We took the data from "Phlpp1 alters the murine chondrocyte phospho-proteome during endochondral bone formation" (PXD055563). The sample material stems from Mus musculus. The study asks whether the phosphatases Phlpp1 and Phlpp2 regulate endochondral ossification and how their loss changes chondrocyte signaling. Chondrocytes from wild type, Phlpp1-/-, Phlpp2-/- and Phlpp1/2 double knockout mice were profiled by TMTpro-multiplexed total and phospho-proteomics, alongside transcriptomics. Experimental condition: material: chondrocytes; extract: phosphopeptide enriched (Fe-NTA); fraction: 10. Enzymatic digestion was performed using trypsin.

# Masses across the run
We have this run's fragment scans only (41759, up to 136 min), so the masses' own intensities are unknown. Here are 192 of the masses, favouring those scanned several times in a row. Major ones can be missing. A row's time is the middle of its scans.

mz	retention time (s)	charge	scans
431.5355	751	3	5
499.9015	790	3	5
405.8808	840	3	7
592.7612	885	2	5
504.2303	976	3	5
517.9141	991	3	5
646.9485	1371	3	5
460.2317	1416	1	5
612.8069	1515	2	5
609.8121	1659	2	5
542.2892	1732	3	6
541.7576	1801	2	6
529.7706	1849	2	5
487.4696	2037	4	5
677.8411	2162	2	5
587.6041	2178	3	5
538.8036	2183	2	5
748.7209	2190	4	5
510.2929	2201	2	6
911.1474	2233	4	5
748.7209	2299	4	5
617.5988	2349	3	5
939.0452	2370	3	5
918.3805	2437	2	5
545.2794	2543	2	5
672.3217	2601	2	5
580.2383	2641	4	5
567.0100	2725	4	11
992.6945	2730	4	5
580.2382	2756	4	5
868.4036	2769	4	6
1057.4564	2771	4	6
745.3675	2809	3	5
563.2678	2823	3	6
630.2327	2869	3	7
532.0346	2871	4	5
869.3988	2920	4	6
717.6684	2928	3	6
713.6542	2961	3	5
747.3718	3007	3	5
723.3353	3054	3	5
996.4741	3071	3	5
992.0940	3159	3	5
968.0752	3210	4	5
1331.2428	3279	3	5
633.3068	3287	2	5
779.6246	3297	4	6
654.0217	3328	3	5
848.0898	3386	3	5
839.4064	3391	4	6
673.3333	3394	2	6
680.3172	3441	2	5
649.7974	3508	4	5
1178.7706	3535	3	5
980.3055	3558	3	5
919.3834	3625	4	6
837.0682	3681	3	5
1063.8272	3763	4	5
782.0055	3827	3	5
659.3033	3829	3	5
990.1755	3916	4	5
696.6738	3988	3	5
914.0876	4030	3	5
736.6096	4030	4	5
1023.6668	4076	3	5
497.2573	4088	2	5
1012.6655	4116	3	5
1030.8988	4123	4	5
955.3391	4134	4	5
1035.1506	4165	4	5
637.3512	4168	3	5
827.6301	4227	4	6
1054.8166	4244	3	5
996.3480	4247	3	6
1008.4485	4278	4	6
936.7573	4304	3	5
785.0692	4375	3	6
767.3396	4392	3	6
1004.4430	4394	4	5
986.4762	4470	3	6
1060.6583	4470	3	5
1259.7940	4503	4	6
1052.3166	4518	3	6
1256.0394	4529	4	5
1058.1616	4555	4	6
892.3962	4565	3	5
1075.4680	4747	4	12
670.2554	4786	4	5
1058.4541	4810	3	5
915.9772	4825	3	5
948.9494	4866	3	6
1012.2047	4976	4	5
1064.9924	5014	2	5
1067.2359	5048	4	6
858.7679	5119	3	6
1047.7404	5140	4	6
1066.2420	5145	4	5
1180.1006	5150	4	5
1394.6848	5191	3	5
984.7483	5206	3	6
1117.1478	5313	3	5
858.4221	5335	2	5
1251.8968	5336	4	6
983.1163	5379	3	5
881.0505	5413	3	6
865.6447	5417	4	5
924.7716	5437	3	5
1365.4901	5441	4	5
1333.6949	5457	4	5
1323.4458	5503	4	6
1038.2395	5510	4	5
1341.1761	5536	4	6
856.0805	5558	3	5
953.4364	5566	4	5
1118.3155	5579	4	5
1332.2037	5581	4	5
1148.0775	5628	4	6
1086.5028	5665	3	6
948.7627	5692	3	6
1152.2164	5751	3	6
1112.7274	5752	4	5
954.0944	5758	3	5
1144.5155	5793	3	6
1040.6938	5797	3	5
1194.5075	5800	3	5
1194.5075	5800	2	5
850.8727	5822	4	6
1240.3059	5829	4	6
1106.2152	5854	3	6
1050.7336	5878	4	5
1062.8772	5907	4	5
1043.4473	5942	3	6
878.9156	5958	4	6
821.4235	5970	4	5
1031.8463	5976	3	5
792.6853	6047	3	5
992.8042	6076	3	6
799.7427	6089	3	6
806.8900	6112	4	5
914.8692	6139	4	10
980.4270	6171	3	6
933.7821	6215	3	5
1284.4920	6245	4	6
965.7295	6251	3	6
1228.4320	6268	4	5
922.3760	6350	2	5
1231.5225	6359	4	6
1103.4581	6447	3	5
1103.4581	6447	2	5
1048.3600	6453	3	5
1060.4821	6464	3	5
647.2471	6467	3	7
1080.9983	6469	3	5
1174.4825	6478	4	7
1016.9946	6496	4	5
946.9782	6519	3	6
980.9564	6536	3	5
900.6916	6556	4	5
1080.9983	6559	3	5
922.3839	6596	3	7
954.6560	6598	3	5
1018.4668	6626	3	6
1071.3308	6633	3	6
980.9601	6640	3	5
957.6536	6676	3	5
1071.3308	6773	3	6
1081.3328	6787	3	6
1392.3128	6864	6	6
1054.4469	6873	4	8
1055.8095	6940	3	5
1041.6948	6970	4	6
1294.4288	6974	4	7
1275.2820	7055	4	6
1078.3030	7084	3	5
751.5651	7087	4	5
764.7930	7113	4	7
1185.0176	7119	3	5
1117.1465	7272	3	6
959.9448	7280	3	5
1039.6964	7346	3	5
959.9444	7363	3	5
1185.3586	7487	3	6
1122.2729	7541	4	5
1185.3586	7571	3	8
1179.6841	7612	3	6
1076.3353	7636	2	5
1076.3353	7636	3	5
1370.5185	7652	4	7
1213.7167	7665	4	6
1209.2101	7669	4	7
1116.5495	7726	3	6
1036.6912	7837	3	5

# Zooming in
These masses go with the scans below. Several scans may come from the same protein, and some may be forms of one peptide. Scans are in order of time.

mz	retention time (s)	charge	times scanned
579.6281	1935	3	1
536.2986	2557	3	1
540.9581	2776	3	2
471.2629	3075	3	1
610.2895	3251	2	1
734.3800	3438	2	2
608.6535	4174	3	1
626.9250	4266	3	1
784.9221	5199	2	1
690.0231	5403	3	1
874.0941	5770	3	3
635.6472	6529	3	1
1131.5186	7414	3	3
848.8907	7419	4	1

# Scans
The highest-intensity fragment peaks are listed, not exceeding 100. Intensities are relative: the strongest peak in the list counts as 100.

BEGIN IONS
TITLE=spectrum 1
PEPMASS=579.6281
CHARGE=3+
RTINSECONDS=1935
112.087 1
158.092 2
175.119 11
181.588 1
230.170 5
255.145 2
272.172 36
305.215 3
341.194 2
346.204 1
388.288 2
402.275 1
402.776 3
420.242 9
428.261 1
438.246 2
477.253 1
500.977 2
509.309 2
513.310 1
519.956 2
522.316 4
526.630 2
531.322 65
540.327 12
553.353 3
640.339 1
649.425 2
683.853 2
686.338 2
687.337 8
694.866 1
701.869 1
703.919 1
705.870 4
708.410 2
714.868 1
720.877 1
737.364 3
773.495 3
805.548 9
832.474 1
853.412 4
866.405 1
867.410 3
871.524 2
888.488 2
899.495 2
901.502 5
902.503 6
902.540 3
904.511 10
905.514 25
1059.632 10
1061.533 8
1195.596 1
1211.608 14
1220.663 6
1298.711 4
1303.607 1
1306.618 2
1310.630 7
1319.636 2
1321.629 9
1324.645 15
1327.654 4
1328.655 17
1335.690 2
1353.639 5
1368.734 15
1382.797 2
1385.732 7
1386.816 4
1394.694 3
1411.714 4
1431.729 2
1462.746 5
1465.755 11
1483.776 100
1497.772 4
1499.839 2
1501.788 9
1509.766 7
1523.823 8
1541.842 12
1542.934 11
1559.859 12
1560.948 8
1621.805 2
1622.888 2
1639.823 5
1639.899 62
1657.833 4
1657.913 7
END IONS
Ion assignments: 175.119 -> y1 +R | 272.172 -> y2 +P | 420.242 -> b1 +(tmtpro)-D | 737.364 -> b4 +STE | 866.405 -> b5 +E | 1298.711 -> b6 +K(tmtpro) | 158.092 -> y1-NH3 | 255.145 -> y2-NH3 | 341.194 -> y3-H3PO4 | 773.495 -> y4-H3PO4 | 902.540 -> y5-H3PO4 | 112.087 -> immonium R-NH3 | 305.215 -> tag ion
Ranked matches:
1. (tmtpro)-DSTEEK(tmtpro)S(ph)PR	0.90
From: RIKEN cDNA 2900026A02 gene (2900026A02Rik, A0A1B0GR85)

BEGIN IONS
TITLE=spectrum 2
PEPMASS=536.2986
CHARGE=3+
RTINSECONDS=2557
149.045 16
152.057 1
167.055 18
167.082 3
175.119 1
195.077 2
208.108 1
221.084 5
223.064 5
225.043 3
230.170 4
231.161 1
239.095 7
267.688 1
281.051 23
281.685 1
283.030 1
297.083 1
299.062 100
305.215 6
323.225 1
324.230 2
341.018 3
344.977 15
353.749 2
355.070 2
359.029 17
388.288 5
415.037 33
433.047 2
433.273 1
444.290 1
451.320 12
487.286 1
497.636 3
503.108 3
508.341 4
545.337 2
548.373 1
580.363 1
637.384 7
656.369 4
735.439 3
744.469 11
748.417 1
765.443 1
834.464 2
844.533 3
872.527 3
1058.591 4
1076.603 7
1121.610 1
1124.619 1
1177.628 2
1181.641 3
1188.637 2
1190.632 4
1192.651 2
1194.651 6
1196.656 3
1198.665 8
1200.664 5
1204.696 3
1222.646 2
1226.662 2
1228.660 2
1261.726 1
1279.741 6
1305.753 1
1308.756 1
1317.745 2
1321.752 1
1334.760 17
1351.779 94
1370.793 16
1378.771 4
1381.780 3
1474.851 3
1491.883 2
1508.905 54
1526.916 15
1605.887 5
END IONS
Ion assignments: 451.320 -> y1 +K(tmtpro) | 580.363 -> y2 +E | 637.384 -> y3 +G | 765.443 -> y4 +Q | 231.161 -> b1++ +(tmtpro)-R | 281.685 -> b2++ +T | 748.417 -> y4-NH3 | 834.464 -> y5-H3PO4 | 545.337 -> b2-NH3 | 744.469 -> b4-H3PO4 | 872.527 -> b5-H3PO4 | 1058.591 -> b7-H3PO4 | 305.215 -> tag ion
Ranked matches:
1. (tmtpro)-RTLS(ph)QGEK(tmtpro)	0.90
From: Pleckstrin homology domain-containing family A member 7 (Plekha7, Q3UIL6)

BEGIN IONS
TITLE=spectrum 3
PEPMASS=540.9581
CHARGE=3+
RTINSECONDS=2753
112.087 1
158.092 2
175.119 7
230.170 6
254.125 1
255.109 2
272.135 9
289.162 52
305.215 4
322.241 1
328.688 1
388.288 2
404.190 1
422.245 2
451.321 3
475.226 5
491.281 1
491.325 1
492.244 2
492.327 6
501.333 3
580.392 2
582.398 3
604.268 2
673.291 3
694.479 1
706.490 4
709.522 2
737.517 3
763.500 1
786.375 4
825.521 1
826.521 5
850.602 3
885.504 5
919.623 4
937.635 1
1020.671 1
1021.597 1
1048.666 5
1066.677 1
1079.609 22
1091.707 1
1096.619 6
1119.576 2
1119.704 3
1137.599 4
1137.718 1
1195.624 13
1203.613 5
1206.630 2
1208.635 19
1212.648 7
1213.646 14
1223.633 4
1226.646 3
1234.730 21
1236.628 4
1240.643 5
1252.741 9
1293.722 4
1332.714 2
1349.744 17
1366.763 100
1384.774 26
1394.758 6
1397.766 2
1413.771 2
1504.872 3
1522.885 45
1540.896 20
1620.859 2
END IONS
Ion assignments: 175.119 -> y1 +R | 289.162 -> y2 +N | 404.190 -> y3 +D | 475.226 -> y4 +A | 604.268 -> y5 +E | 737.517 -> b1 +(tmtpro)-K(tmtpro) | 850.602 -> b2 +L | 1332.714 -> b6 | 158.092 -> y1-NH3 | 272.135 -> y2-NH3 | 673.291 -> y6-H3PO4 | 786.375 -> y7-H3PO4 | 919.623 -> b3-H3PO4 | 1048.666 -> b4-H3PO4 | 1119.704 -> b5-H3PO4 | 1234.730 -> b6-H3PO4 | 709.522 -> a1 | 1620.859 -> p | 112.087 -> immonium R-NH3 | 305.215 -> tag ion
Ranked matches:
1. (tmtpro)-K(tmtpro)LS(ph)EADNR	0.99
From: Translocon-associated protein subunit gamma (Ssr3, Q9DCF9)

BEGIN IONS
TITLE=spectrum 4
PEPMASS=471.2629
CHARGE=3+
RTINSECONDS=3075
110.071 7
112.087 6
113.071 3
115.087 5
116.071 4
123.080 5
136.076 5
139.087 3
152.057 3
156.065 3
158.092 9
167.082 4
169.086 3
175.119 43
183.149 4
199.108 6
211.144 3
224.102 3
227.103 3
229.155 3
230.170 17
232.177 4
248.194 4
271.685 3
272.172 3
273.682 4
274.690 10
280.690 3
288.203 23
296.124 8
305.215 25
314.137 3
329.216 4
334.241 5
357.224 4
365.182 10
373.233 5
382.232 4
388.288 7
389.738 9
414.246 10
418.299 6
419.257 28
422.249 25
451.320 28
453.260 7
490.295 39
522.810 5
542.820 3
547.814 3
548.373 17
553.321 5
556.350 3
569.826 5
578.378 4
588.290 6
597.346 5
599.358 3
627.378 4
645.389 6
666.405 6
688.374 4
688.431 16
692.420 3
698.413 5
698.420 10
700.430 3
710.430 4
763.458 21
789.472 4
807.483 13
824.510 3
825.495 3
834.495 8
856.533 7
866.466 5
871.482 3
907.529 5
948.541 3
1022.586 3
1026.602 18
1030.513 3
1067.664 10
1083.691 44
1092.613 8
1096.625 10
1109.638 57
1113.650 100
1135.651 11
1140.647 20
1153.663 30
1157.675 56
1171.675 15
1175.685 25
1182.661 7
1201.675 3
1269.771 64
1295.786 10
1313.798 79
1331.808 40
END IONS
Ion assignments: 175.119 -> y1 +R | 288.203 -> y2 +I | 419.257 -> b1 +(tmtpro)-N | 490.295 -> b2 +A | 700.430 -> b4 +PL | 856.533 -> b5 +R | 158.092 -> y1-NH3 | 357.224 -> y3-H3PO4 | 824.510 -> y7-H3PO4 | 1026.602 -> b7-H3PO4 | 112.087 -> immonium R-NH3 | 305.215 -> tag ion
Ranked matches:
1. (tmtpro)-NAPLRTS(ph)IR	0.75
2. (tmtpro)-NAPLRT(ph)SIR	0.15
The peaks do not settle the modification site.
From: Protein TANC1 (Tanc1, Q0VGY8)

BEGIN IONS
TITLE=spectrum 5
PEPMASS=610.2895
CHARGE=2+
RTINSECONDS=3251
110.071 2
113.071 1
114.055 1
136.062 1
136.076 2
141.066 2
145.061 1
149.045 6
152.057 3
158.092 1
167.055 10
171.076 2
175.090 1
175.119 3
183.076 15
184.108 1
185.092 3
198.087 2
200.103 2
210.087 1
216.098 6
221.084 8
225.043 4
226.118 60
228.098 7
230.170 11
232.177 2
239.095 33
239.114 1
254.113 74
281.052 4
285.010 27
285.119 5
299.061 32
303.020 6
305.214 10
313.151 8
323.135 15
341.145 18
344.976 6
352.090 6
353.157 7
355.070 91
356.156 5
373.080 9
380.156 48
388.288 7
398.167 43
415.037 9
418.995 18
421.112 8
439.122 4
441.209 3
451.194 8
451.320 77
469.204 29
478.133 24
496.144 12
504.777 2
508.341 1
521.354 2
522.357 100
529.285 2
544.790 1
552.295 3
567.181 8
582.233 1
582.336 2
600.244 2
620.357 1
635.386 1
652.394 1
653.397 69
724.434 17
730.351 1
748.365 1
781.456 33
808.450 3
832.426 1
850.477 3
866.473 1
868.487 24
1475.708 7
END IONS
Ion assignments: 451.320 -> y1 +K(tmtpro) | 522.357 -> y2 +A | 653.397 -> y3 +M | 724.434 -> y4 +A | 781.456 -> y5 +G | 868.487 -> y6 +S | 114.055 -> b1 +(ac)-A | 281.052 -> b2 +S(ph) | 352.090 -> b3 +A | 439.122 -> b4 +S | 496.144 -> b5 +G | 567.181 -> b6 +A | 635.386 -> y3-H2O | 850.477 -> y6-H2O | 504.777 -> y8-H3PO4++ | 183.076 -> b2-H3PO4 | 254.113 -> b3-H3PO4 | 341.145 -> b4-H3PO4 | 421.112 -> b4-H2O | 398.167 -> b5-H3PO4 | 478.133 -> b5-H2O | 469.204 -> b6-H3PO4 | 600.244 -> b7-H3PO4 | 145.061 -> SG internal | 198.087 -> ASG-H2O internal | 216.098 -> ASG internal | 305.214 -> tag ion
Ranked matches:
1. (ac)-AS(ph)ASGAMAK(tmtpro)	0.99
From: Vesicle-associated membrane protein-associated protein A (Vapa, Q9WV55)

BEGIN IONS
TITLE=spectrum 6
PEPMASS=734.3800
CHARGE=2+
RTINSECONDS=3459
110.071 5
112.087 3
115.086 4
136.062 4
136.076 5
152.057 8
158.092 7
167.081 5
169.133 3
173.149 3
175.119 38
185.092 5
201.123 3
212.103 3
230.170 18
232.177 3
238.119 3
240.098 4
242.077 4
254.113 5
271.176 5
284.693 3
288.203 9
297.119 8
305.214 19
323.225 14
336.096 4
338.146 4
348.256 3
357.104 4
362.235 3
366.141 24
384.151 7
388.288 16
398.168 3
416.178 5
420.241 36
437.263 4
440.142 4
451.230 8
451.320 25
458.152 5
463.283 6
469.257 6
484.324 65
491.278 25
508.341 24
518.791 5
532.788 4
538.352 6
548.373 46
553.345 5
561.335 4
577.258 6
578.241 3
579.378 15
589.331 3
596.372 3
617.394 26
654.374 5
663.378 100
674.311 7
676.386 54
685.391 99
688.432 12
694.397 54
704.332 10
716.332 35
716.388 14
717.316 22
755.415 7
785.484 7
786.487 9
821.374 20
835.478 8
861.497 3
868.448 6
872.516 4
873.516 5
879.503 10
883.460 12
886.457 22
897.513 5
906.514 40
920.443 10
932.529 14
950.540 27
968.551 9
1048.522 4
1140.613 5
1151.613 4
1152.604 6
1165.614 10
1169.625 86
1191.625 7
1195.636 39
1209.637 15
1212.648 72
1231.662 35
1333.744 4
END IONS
Ion assignments: 175.119 -> y1 +R | 288.203 -> y2 +L | 484.324 -> y4 +PV | 1048.522 -> y9 | 420.241 -> b1 +(tmtpro)-D | 491.278 -> b2 +A | 716.388 -> b4 +PQ | 158.092 -> y1-NH3 | 271.176 -> y2-NH3 | 553.345 -> y5-H3PO4 | 879.503 -> y8-H3PO4 | 950.540 -> y9-H3PO4 | 886.457 -> b6-H3PO4 | 463.283 -> a2 | 685.391 -> p-H3PO4++ | 112.087 -> immonium R-NH3 | 305.214 -> tag ion
Ranked matches:
1. (tmtpro)-DAPQTS(ph)PVLR	0.95
From: RIKEN cDNA 2900026A02 gene (2900026A02Rik, A0A1B0GR85)

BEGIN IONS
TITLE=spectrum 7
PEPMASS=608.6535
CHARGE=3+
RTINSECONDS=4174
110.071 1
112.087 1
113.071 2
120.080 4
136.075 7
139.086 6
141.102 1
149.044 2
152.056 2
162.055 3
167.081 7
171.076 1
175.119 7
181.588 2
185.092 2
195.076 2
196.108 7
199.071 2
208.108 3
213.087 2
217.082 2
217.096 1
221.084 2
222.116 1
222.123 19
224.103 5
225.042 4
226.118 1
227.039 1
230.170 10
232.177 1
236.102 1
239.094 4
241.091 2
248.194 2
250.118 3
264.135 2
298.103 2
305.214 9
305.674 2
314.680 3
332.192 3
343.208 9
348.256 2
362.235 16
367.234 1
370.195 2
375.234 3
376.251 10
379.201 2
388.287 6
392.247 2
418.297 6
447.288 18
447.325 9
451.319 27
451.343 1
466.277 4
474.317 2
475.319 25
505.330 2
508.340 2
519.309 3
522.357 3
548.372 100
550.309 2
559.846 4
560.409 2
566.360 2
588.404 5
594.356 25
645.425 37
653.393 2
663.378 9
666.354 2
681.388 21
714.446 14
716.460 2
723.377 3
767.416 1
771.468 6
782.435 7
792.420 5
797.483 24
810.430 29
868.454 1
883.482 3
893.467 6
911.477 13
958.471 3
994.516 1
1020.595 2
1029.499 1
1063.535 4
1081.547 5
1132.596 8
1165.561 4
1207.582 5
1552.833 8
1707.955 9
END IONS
Ion assignments: 451.319 -> y1 +K(tmtpro) | 548.372 -> y2 +P | 645.425 -> y3 +P | 376.251 -> b1 +(tmtpro)-A | 447.288 -> b2 +A | 594.356 -> b3 +F | 681.388 -> b4 +S | 810.430 -> b5 +E | 911.477 -> b6 +T | 714.446 -> y4-H3PO4 | 663.378 -> b4-H2O | 792.420 -> b5-H2O | 893.467 -> b6-H2O | 994.516 -> b7-H2O | 1081.547 -> b8-H3PO4 | 348.256 -> a1 | 566.360 -> a3 | 653.393 -> a4 | 782.435 -> a5 | 883.482 -> a6 | 199.071 -> SE-H2O internal | 217.082 -> SE internal | 120.080 -> immonium F | 305.214 -> tag ion
Ranked matches:
1. (tmtpro)-AAFSETTS(ph)PPK(tmtpro)	0.98
From: Origin recognition complex subunit 1 (Orc1, Q9Z1N2)

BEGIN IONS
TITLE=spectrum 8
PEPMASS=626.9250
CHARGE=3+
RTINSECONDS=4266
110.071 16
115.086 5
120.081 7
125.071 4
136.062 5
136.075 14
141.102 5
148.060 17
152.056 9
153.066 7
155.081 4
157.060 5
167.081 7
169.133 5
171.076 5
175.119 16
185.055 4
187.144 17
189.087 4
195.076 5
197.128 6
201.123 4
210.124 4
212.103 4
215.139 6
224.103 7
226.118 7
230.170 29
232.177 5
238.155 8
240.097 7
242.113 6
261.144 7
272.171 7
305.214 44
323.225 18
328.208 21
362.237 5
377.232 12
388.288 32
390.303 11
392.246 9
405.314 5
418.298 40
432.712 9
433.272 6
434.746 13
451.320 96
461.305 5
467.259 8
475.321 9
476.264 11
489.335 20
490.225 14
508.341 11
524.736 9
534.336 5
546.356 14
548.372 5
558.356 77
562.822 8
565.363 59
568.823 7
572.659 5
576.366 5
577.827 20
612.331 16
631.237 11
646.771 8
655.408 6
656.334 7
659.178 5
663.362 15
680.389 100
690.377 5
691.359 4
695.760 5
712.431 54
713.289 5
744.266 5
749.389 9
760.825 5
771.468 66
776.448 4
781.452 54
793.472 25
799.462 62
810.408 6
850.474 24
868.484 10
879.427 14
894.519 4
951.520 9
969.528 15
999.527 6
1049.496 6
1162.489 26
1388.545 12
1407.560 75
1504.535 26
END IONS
Ion assignments: 148.060 -> y1 +E | 261.144 -> y2 +L | 744.266 -> y12++ | 392.246 -> b1 +(tmtpro)-S | 612.331 -> b3 +GY | 749.389 -> b4 +H | 432.712 -> b5++ +D | 490.225 -> b6++ +D | 631.237 -> b8++ +S(ph)D | 695.760 -> b9++ +E | 524.736 -> b7-H3PO4++ | 646.771 -> b9-H3PO4++ | 1407.560 -> b10-H3PO4 | 760.825 -> b11-H3PO4++ | 110.071 -> immonium H | 136.075 -> immonium Y | 305.214 -> tag ion
Ranked matches:
1. (tmtpro)-SGYHDDS(ph)DEDLLE	0.90
From: Sortilin (Sort1, Q6PHU5)

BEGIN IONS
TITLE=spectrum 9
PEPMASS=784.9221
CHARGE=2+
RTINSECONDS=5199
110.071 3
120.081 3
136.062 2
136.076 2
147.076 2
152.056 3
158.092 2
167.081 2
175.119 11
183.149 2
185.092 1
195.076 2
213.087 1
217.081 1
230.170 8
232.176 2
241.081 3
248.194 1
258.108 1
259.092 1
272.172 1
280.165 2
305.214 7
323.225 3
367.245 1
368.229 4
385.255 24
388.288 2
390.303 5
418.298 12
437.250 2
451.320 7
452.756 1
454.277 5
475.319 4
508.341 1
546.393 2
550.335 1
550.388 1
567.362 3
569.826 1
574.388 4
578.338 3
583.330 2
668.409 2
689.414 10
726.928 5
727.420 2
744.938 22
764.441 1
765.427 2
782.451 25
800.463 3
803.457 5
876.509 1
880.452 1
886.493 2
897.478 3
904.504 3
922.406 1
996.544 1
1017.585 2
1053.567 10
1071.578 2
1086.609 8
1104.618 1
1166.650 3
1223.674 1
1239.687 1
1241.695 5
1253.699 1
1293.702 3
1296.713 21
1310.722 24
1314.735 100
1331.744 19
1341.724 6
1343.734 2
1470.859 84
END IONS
Ion assignments: 175.119 -> y1 +R | 385.255 -> y3 +PI | 418.298 -> b1 +(tmtpro)-L | 475.319 -> b2 +G | 574.388 -> b3 +V | 689.414 -> b4 +D | 803.457 -> b5 +N | 904.504 -> b6 +T | 1017.585 -> b7 +L | 158.092 -> y1-NH3 | 367.245 -> y3-H2O | 368.229 -> y3-NH3 | 454.277 -> y4-H3PO4 | 567.362 -> y5-H3PO4 | 668.409 -> y6-H3PO4 | 782.451 -> y7-H3PO4 | 897.478 -> y8-H3PO4 | 996.544 -> y9-H3PO4 | 1053.567 -> y10-H3PO4 | 886.493 -> b6-H2O | 1086.609 -> b8-H3PO4 | 390.303 -> a1 | 546.393 -> a3 | 876.509 -> a6 | 305.214 -> tag ion
Ranked matches:
1. (tmtpro)-LGVDNTLS(ph)PIR	0.99
From: Origin recognition complex subunit 1 (Orc1, Q9Z1N2)

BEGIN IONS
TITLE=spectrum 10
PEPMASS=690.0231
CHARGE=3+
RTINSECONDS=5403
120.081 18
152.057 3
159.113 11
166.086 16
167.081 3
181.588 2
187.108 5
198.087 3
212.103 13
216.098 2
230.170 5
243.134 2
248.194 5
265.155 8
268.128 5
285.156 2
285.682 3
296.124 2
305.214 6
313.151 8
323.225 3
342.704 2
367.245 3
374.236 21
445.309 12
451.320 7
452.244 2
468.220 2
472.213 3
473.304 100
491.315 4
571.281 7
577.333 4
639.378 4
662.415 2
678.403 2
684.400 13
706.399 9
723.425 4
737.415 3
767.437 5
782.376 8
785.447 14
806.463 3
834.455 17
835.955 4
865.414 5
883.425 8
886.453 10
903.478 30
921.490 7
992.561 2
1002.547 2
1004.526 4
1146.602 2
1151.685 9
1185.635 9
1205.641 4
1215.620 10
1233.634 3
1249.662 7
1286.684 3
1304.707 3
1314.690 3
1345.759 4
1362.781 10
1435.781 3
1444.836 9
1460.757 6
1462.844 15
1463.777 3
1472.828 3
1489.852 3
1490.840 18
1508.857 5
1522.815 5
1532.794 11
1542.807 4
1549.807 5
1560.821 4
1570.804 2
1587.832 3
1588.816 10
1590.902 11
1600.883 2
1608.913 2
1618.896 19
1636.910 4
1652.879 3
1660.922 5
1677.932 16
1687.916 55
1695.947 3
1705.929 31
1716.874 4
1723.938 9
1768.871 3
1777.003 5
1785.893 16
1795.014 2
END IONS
Ion assignments: 166.086 -> y1 +F | 265.155 -> y2 +V | 1185.635 -> y10 | 1286.684 -> y11 +T | 472.213 -> b1 +(tmtpro)-S(ph) | 571.281 -> b2 +V | 782.376 -> b4 +PN | 883.425 -> b5 +T | 1249.662 -> b8 +PLR | 1460.757 -> b10 +PN | 1588.816 -> b11 +Q | 1716.874 -> b12 +Q | 473.304 -> b2-H3PO4 | 684.400 -> b4-H3PO4 | 785.447 -> b5-H3PO4 | 865.414 -> b5-H2O | 1151.685 -> b8-H3PO4 | 1362.781 -> b10-H3PO4 | 1490.840 -> b11-H3PO4 | 1570.804 -> b11-H2O | 1618.896 -> b12-H3PO4 | 1705.929 -> b13-H3PO4 | 1785.893 -> b13-H2O | 1560.821 -> a11 | 159.113 -> SV-CO internal | 187.108 -> SV internal | 198.087 -> NT-H2O internal | 212.103 -> PN internal | 216.098 -> NT internal | 313.151 -> PNT internal | 367.245 -> PLR internal | 468.220 -> PNQQ internal | 706.399 -> PLRPNQ internal | 120.081 -> immonium F | 305.214 -> tag ion
Ranked matches:
1. (tmtpro)-S(ph)VPNTPLRPNQQSVF	0.99
From: Thyroid hormone receptor interactor 11 (Trip11, B2RY51)

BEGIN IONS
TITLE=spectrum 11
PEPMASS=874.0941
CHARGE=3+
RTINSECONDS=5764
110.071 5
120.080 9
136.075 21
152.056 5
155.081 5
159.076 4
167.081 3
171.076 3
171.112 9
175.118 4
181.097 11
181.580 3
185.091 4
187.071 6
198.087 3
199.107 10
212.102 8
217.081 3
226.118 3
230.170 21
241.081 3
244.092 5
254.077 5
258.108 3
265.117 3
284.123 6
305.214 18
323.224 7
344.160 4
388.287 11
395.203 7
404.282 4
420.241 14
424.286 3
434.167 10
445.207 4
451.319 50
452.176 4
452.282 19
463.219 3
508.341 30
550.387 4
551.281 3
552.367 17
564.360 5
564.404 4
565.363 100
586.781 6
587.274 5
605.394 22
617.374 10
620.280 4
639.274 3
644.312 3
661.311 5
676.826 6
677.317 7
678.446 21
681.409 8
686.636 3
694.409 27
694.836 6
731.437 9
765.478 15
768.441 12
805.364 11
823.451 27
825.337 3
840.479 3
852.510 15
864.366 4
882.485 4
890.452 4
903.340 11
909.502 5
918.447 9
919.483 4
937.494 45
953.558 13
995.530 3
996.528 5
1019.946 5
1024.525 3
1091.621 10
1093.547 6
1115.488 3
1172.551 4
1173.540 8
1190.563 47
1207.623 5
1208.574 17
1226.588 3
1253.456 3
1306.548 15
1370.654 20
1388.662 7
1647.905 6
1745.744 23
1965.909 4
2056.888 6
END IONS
Ion assignments: 451.319 -> y1 +K(tmtpro) | 508.341 -> y2 +G | 678.446 -> y4 +LG | 765.478 -> y5 +S | 852.510 -> y6 +S | 953.558 -> y7 +T | 452.282 -> b1 +(tmtpro)-F | 565.363 -> b2 +L | 694.409 -> b3 +E | 823.451 -> b4 +E | 937.494 -> b5 +N | 1024.525 -> b6 +S | 1306.548 -> b8 +S(ph)D | 1019.946 -> y16-NH3++ | 919.483 -> b5-H2O | 1093.547 -> b7-H3PO4 | 1208.574 -> b8-H3PO4 | 424.286 -> a1 | 909.502 -> a5 | 996.528 -> a6 | 171.112 -> LG internal | 181.097 -> PT-H2O internal | 199.107 -> PT internal | 244.092 -> EN internal | 265.117 -> TY internal | 463.219 -> PTYT internal | 120.080 -> immonium F | 136.075 -> immonium Y | 305.214 -> tag ion
Ranked matches:
1. (tmtpro)-FLEENSS(ph)DPTYTSSLGGK(tmtpro)	0.90
2. (tmtpro)-FLEENSSDPT(ph)YTSSLGGK(tmtpro)	0.05
The peaks do not settle the modification site.
From: Ephrin type-B receptor 4 (Ephb4, P54761)

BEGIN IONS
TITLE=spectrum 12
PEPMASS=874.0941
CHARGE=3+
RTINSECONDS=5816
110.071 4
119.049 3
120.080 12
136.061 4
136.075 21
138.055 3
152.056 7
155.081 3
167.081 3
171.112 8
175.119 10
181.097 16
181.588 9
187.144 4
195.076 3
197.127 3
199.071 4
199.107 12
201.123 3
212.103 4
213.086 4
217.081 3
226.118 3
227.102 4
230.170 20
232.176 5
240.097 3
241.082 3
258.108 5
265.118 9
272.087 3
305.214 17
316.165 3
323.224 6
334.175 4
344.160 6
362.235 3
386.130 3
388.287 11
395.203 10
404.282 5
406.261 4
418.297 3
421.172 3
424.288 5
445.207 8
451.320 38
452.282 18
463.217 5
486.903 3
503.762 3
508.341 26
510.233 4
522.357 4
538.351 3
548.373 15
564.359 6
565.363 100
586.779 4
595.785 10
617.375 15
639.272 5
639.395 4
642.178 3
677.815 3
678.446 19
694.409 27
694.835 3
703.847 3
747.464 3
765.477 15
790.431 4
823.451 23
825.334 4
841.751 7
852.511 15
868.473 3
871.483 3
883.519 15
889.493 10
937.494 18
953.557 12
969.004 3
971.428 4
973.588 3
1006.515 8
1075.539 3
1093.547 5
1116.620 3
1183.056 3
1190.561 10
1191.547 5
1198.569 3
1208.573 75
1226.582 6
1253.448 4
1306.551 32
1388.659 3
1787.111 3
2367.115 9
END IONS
The same precursor as scan 11. A modification may sit on another residue here, which would move the fragments between the two sites. Recurring here: that scan's b5, b8, y1, y2, y4, y5, y6 and y7.
Ion assignments: 451.320 -> y1 +K(tmtpro) | 508.341 -> y2 +G | 678.446 -> y4 +LG | 765.477 -> y5 +S | 852.511 -> y6 +S | 953.557 -> y7 +T | 1116.620 -> y8 +Y | 452.282 -> b1 +(tmtpro)-F | 565.363 -> b2 +L | 694.409 -> b3 +E | 823.451 -> b4 +E | 937.494 -> b5 +N | 1306.551 -> b8 +S(ph)SD | 747.464 -> y5-H2O | 1006.515 -> b6-H3PO4 | 1093.547 -> b7-H3PO4 | 1208.573 -> b8-H3PO4 | 424.288 -> a1 | 171.112 -> LG internal | 181.097 -> PT-H2O internal | 199.107 -> PT internal | 201.123 -> SL internal | 213.086 -> DP internal | 265.118 -> TY internal | 463.217 -> PTYT internal | 120.080 -> immonium F | 136.075 -> immonium Y | 305.214 -> tag ion
Ranked matches:
1. (tmtpro)-FLEENS(ph)SDPTYTSSLGGK(tmtpro)	0.90
2. (tmtpro)-FLEENSS(ph)DPTYTSSLGGK(tmtpro)	0.10
The peaks do not settle the modification site.
From: Ephrin type-B receptor 4 (Ephb4, P54761)

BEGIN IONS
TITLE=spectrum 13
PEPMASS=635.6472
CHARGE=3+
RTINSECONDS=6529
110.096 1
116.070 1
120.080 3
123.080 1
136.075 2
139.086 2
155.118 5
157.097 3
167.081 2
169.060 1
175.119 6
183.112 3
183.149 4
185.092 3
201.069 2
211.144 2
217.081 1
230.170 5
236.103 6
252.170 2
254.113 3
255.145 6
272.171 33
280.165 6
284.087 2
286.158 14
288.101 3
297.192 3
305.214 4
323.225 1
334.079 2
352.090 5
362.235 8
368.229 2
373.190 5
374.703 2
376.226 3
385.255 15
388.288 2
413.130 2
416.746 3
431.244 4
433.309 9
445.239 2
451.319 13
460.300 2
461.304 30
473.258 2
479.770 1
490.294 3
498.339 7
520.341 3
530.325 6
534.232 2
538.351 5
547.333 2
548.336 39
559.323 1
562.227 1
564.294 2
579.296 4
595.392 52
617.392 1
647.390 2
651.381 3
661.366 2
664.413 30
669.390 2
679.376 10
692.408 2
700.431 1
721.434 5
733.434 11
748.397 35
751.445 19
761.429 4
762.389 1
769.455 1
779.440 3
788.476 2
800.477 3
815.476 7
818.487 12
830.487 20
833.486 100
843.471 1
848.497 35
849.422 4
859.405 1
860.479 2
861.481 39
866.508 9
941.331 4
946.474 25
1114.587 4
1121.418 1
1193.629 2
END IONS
Ion assignments: 175.119 -> y1 +R | 272.171 -> y2 +P | 385.255 -> y3 +L | 498.339 -> y4 +L | 595.392 -> y5 +P | 762.389 -> y6 +S(ph) | 849.422 -> y7 +S | 946.474 -> y8 +P | 362.235 -> b1 +(tmtpro)-G | 461.304 -> b2 +V | 548.336 -> b3 +S | 679.376 -> b4 +M | 255.145 -> y2-NH3 | 368.229 -> y3-NH3 | 664.413 -> y6-H3PO4 | 751.445 -> y7-H3PO4 | 376.226 -> y7-H3PO4++ | 848.497 -> y8-H3PO4 | 530.325 -> b3-H2O | 661.366 -> b4-H2O | 748.397 -> b5-H3PO4 | 861.481 -> b6-H3PO4 | 433.309 -> a2 | 520.341 -> a3 | 651.381 -> a4 | 157.097 -> PS-CO internal | 167.081 -> PS-H2O internal | 183.149 -> LP-CO internal | 185.092 -> PS internal | 211.144 -> LP internal | 334.079 -> PSS(ph)-H2O internal | 352.090 -> PSS(ph) internal | 562.227 -> PSS(ph)PL internal | 305.214 -> tag ion
Ranked matches:
1. (tmtpro)-GVSMS(ph)LPSS(ph)PLLPR	0.99
From: Protein TANC1 (Tanc1, Q0VGY8)

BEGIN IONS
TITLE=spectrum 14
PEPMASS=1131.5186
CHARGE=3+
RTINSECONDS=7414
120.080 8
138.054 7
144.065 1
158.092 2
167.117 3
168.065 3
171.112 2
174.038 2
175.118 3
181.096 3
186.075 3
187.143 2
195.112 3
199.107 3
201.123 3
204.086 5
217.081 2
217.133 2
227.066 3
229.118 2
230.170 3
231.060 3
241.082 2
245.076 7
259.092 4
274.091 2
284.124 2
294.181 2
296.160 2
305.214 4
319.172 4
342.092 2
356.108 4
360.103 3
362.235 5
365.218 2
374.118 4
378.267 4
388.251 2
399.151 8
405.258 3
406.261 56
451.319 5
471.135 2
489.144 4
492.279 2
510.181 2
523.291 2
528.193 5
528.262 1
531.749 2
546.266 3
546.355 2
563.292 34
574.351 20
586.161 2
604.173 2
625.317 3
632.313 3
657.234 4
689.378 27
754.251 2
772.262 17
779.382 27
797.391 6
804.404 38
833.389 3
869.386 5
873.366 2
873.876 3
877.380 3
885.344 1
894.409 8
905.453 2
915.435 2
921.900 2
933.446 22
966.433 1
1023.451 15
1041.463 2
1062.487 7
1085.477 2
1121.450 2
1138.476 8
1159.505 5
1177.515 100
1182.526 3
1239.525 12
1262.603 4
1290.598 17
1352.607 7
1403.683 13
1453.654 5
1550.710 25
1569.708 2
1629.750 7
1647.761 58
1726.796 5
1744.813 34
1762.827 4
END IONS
Ion assignments: 175.118 -> y1 +R | 319.172 -> y3 +GS | 563.292 -> y5 +PF | 873.366 -> y15++ | 921.900 -> y16++ +P | 406.261 -> b1 +(tmtpro)-T | 574.351 -> b3 +PA | 689.378 -> b4 +D | 804.404 -> b5 +D | 933.446 -> b6 +E | 1062.487 -> b7 +E | 1177.515 -> b8 +D | 1290.598 -> b9 +I | 1403.683 -> b10 +L | 158.092 -> y1-NH3 | 546.266 -> y5-NH3 | 632.313 -> y6-H3PO4 | 779.382 -> y7-H3PO4 | 894.409 -> y8-H3PO4 | 1023.451 -> y9-H3PO4 | 1138.476 -> y10-H3PO4 | 1239.525 -> y11-H3PO4 | 1453.654 -> y13-H3PO4 | 1550.710 -> y14-H3PO4 | 1647.761 -> y15-H3PO4 | 1744.813 -> y16-H3PO4 | 915.435 -> b6-H2O | 1159.505 -> b8-H2O | 378.267 -> a1 | 546.355 -> a3 | 905.453 -> a6 | 1262.603 -> a9 | 167.117 -> PP-CO internal | 171.112 -> PT-CO internal | 181.096 -> PT-H2O internal | 195.112 -> PP internal | 199.107 -> PT internal | 201.123 -> DI-CO internal | 217.081 -> TD internal | 227.066 -> DE-H2O internal | 229.118 -> DI internal | 231.060 -> DD internal | 241.082 -> EE-H2O internal | 245.076 -> DE internal | 259.092 -> EE internal | 284.124 -> PAD internal | 296.160 -> PPT internal | 342.092 -> DDE-H2O internal | 356.108 -> DEE-H2O internal | 360.103 -> DDE internal | 374.118 -> DEE internal | 399.151 -> PADD internal | 489.144 -> DDEE internal | 528.193 -> PADDE internal | 528.262 -> PTLTD internal | 625.317 -> PPTLTD internal | 657.234 -> PADDEE internal | 120.080 -> immonium F | 305.214 -> tag ion | 873.876 -> y15++ isotope
Ranked matches:
1. (tmtpro)-TPADDEEDILFPPPTLTDEDFS(ph)PFGSR	0.99
From: WASH complex subunit 2 (Washc2, Q6PGL7)

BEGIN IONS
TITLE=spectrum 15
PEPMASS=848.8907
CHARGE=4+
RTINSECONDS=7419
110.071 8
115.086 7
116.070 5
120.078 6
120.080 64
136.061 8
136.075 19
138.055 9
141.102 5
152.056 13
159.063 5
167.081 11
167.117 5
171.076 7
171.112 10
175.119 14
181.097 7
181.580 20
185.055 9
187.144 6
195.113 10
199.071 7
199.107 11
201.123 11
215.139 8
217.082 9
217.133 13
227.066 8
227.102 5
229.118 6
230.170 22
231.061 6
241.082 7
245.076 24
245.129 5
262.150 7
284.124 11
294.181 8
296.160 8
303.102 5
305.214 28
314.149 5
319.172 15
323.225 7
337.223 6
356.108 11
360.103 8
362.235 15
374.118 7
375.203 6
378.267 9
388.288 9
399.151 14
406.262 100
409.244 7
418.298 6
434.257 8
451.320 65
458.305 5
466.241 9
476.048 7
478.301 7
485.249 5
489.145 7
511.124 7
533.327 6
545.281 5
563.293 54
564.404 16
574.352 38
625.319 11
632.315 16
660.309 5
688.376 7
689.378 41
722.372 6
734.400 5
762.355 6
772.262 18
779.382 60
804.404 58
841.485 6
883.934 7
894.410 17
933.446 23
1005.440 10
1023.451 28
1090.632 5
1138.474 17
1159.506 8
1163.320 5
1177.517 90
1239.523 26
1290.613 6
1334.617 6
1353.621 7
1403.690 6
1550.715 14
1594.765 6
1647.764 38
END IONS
Same neutral mass as scan 14, at another charge and at about the same time. Shared peaks include that scan's b4, b5, b6, b8, b10, y1, y3 and y5.
Ion assignments: 175.119 -> y1 +R | 262.150 -> y2 +S | 319.172 -> y3 +G | 466.241 -> y4 +F | 563.293 -> y5 +P | 406.262 -> b1 +(tmtpro)-T | 574.352 -> b3 +PA | 689.378 -> b4 +D | 804.404 -> b5 +D | 933.446 -> b6 +E | 1177.517 -> b8 +ED | 1403.690 -> b10 +IL | 545.281 -> y5-H2O | 632.315 -> y6-H3PO4 | 779.382 -> y7-H3PO4 | 894.410 -> y8-H3PO4 | 1023.451 -> y9-H3PO4 | 1138.474 -> y10-H3PO4 | 1239.523 -> y11-H3PO4 | 1550.715 -> y14-H3PO4 | 1647.764 -> y15-H3PO4 | 1159.506 -> b8-H2O | 378.267 -> a1 | 167.117 -> PP-CO internal | 171.112 -> PT-CO internal | 181.097 -> PT-H2O internal | 187.144 -> TL-CO internal | 195.113 -> PP internal | 199.071 -> TD-H2O internal | 199.107 -> PT internal | 201.123 -> DI-CO internal | 215.139 -> TL internal | 217.082 -> TD internal | 217.133 -> FP-CO internal | 227.066 -> DE-H2O internal | 229.118 -> DI internal | 231.061 -> DD internal | 245.076 -> DE internal | 245.129 -> FP internal | 284.124 -> PAD internal | 296.160 -> PPT internal | 356.108 -> DEE-H2O internal | 360.103 -> DDE internal | 374.118 -> DEE internal | 399.151 -> PADD internal | 409.244 -> PPTL internal | 489.145 -> DDEE internal | 625.319 -> PPTLTD internal | 120.080 -> immonium F | 305.214 -> tag ion
Ranked matches:
1. (tmtpro)-TPADDEEDILFPPPTLTDEDFS(ph)PFGSR	0.99
From: WASH complex subunit 2 (Washc2, Q6PGL7)

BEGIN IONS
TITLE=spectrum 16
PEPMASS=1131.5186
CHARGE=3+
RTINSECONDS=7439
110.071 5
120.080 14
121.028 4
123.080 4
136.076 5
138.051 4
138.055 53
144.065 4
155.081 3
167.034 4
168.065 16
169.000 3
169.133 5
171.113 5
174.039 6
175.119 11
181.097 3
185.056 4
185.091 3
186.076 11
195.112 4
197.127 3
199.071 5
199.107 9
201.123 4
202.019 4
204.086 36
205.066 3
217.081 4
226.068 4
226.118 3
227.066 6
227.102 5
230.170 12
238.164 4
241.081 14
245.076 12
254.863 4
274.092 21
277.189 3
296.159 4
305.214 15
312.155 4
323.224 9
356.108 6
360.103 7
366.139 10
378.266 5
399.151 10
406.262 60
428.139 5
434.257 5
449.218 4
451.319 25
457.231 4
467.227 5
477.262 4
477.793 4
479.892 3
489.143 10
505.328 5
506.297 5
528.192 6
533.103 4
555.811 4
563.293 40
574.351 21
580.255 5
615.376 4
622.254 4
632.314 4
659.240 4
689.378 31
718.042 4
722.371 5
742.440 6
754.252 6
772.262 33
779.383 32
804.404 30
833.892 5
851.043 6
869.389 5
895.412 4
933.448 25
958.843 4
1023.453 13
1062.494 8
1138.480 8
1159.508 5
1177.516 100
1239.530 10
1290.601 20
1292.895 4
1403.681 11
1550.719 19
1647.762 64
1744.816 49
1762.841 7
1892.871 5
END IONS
Same precursor as scan 14 and at about the same time. Recurring here: scan 14's b5, b6, b7, b8, b9, b10, y1 and y5.
Ion assignments: 175.119 -> y1 +R | 563.293 -> y5 | 406.262 -> b1 +(tmtpro)-T | 574.351 -> b3 +PA | 689.378 -> b4 +D | 804.404 -> b5 +D | 933.448 -> b6 +E | 1062.494 -> b7 +E | 1177.516 -> b8 +D | 1290.601 -> b9 +I | 1403.681 -> b10 +L | 449.218 -> y4-NH3 | 632.314 -> y6-H3PO4 | 779.383 -> y7-H3PO4 | 1023.453 -> y9-H3PO4 | 1138.480 -> y10-H3PO4 | 1239.530 -> y11-H3PO4 | 1550.719 -> y14-H3PO4 | 1647.762 -> y15-H3PO4 | 1744.816 -> y16-H3PO4 | 1159.508 -> b8-H2O | 378.266 -> a1 | 171.113 -> PT-CO internal | 181.097 -> PT-H2O internal | 195.112 -> PP internal | 199.071 -> TD-H2O internal | 199.107 -> PT internal | 217.081 -> TD internal | 227.066 -> DE-H2O internal | 245.076 -> DE internal | 296.159 -> PPT internal | 360.103 -> DDE internal | 399.151 -> PADD internal | 489.143 -> DDEE internal | 506.297 -> PPPTL internal | 528.192 -> PADDE internal | 120.080 -> immonium F | 305.214 -> tag ion
Ranked matches:
1. (tmtpro)-TPADDEEDILFPPPTLTDEDFS(ph)PFGSR	0.99
From: WASH complex subunit 2 (Washc2, Q6PGL7)

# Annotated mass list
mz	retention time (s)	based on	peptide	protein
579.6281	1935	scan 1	(tmtpro)-DSTEEK(tmtpro)S(ph)PR	RIKEN cDNA 2900026A02 gene (A0A1B0GR85)
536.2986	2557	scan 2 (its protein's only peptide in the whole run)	(tmtpro)-RTLS(ph)QGEK(tmtpro)	Plekha7 (rests on one peptide)
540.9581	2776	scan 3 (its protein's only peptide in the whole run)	(tmtpro)-K(tmtpro)LS(ph)EADNR	Ssr3 (rests on one peptide)
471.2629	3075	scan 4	(tmtpro)-NAPLRTS(ph)IR (site uncertain)	Tanc1
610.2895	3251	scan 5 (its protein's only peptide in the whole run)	(ac)-AS(ph)ASGAMAK(tmtpro)	Vapa (rests on one peptide)
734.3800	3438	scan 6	(tmtpro)-DAPQTS(ph)PVLR	RIKEN cDNA 2900026A02 gene (A0A1B0GR85)
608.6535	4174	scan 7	(tmtpro)-AAFSETTS(ph)PPK(tmtpro)	Orc1
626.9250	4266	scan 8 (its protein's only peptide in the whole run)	(tmtpro)-SGYHDDS(ph)DEDLLE	Sort1 (rests on one peptide)
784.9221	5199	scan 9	(tmtpro)-LGVDNTLS(ph)PIR	Orc1
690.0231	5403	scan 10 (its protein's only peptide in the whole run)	(tmtpro)-S(ph)VPNTPLRPNQQSVF	Trip11 (rests on one peptide)
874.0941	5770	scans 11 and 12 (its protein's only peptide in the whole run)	(tmtpro)-FLEENS(ph)SDPTYTSSLGGK(tmtpro) (site uncertain)	Ephb4 (rests on one peptide)
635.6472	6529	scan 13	(tmtpro)-GVSMS(ph)LPSS(ph)PLLPR	Tanc1
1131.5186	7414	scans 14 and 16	(tmtpro)-TPADDEEDILFPPPTLTDEDFS(ph)PFGSR	Washc2
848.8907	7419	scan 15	(tmtpro)-TPADDEEDILFPPPTLTDEDFS(ph)PFGSR	Washc2

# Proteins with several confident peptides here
- Scans 1 and 6: 2 peptides of RIKEN cDNA 2900026A02 gene (2900026A02Rik, A0A1B0GR85). These scans cover residues 1127-1136 and 1652-1660 of its 1767 residues.
- Scans 4 and 13: 2 peptides of Protein TANC1 (Tanc1, Q0VGY8). These scans cover residues 56-69 and 330-338 of its 1856 residues.
- Scans 7 and 9: 2 peptides of Origin recognition complex subunit 1 (Orc1, Q9Z1N2). These scans cover residues 269-279 and 325-335 of its 840 residues.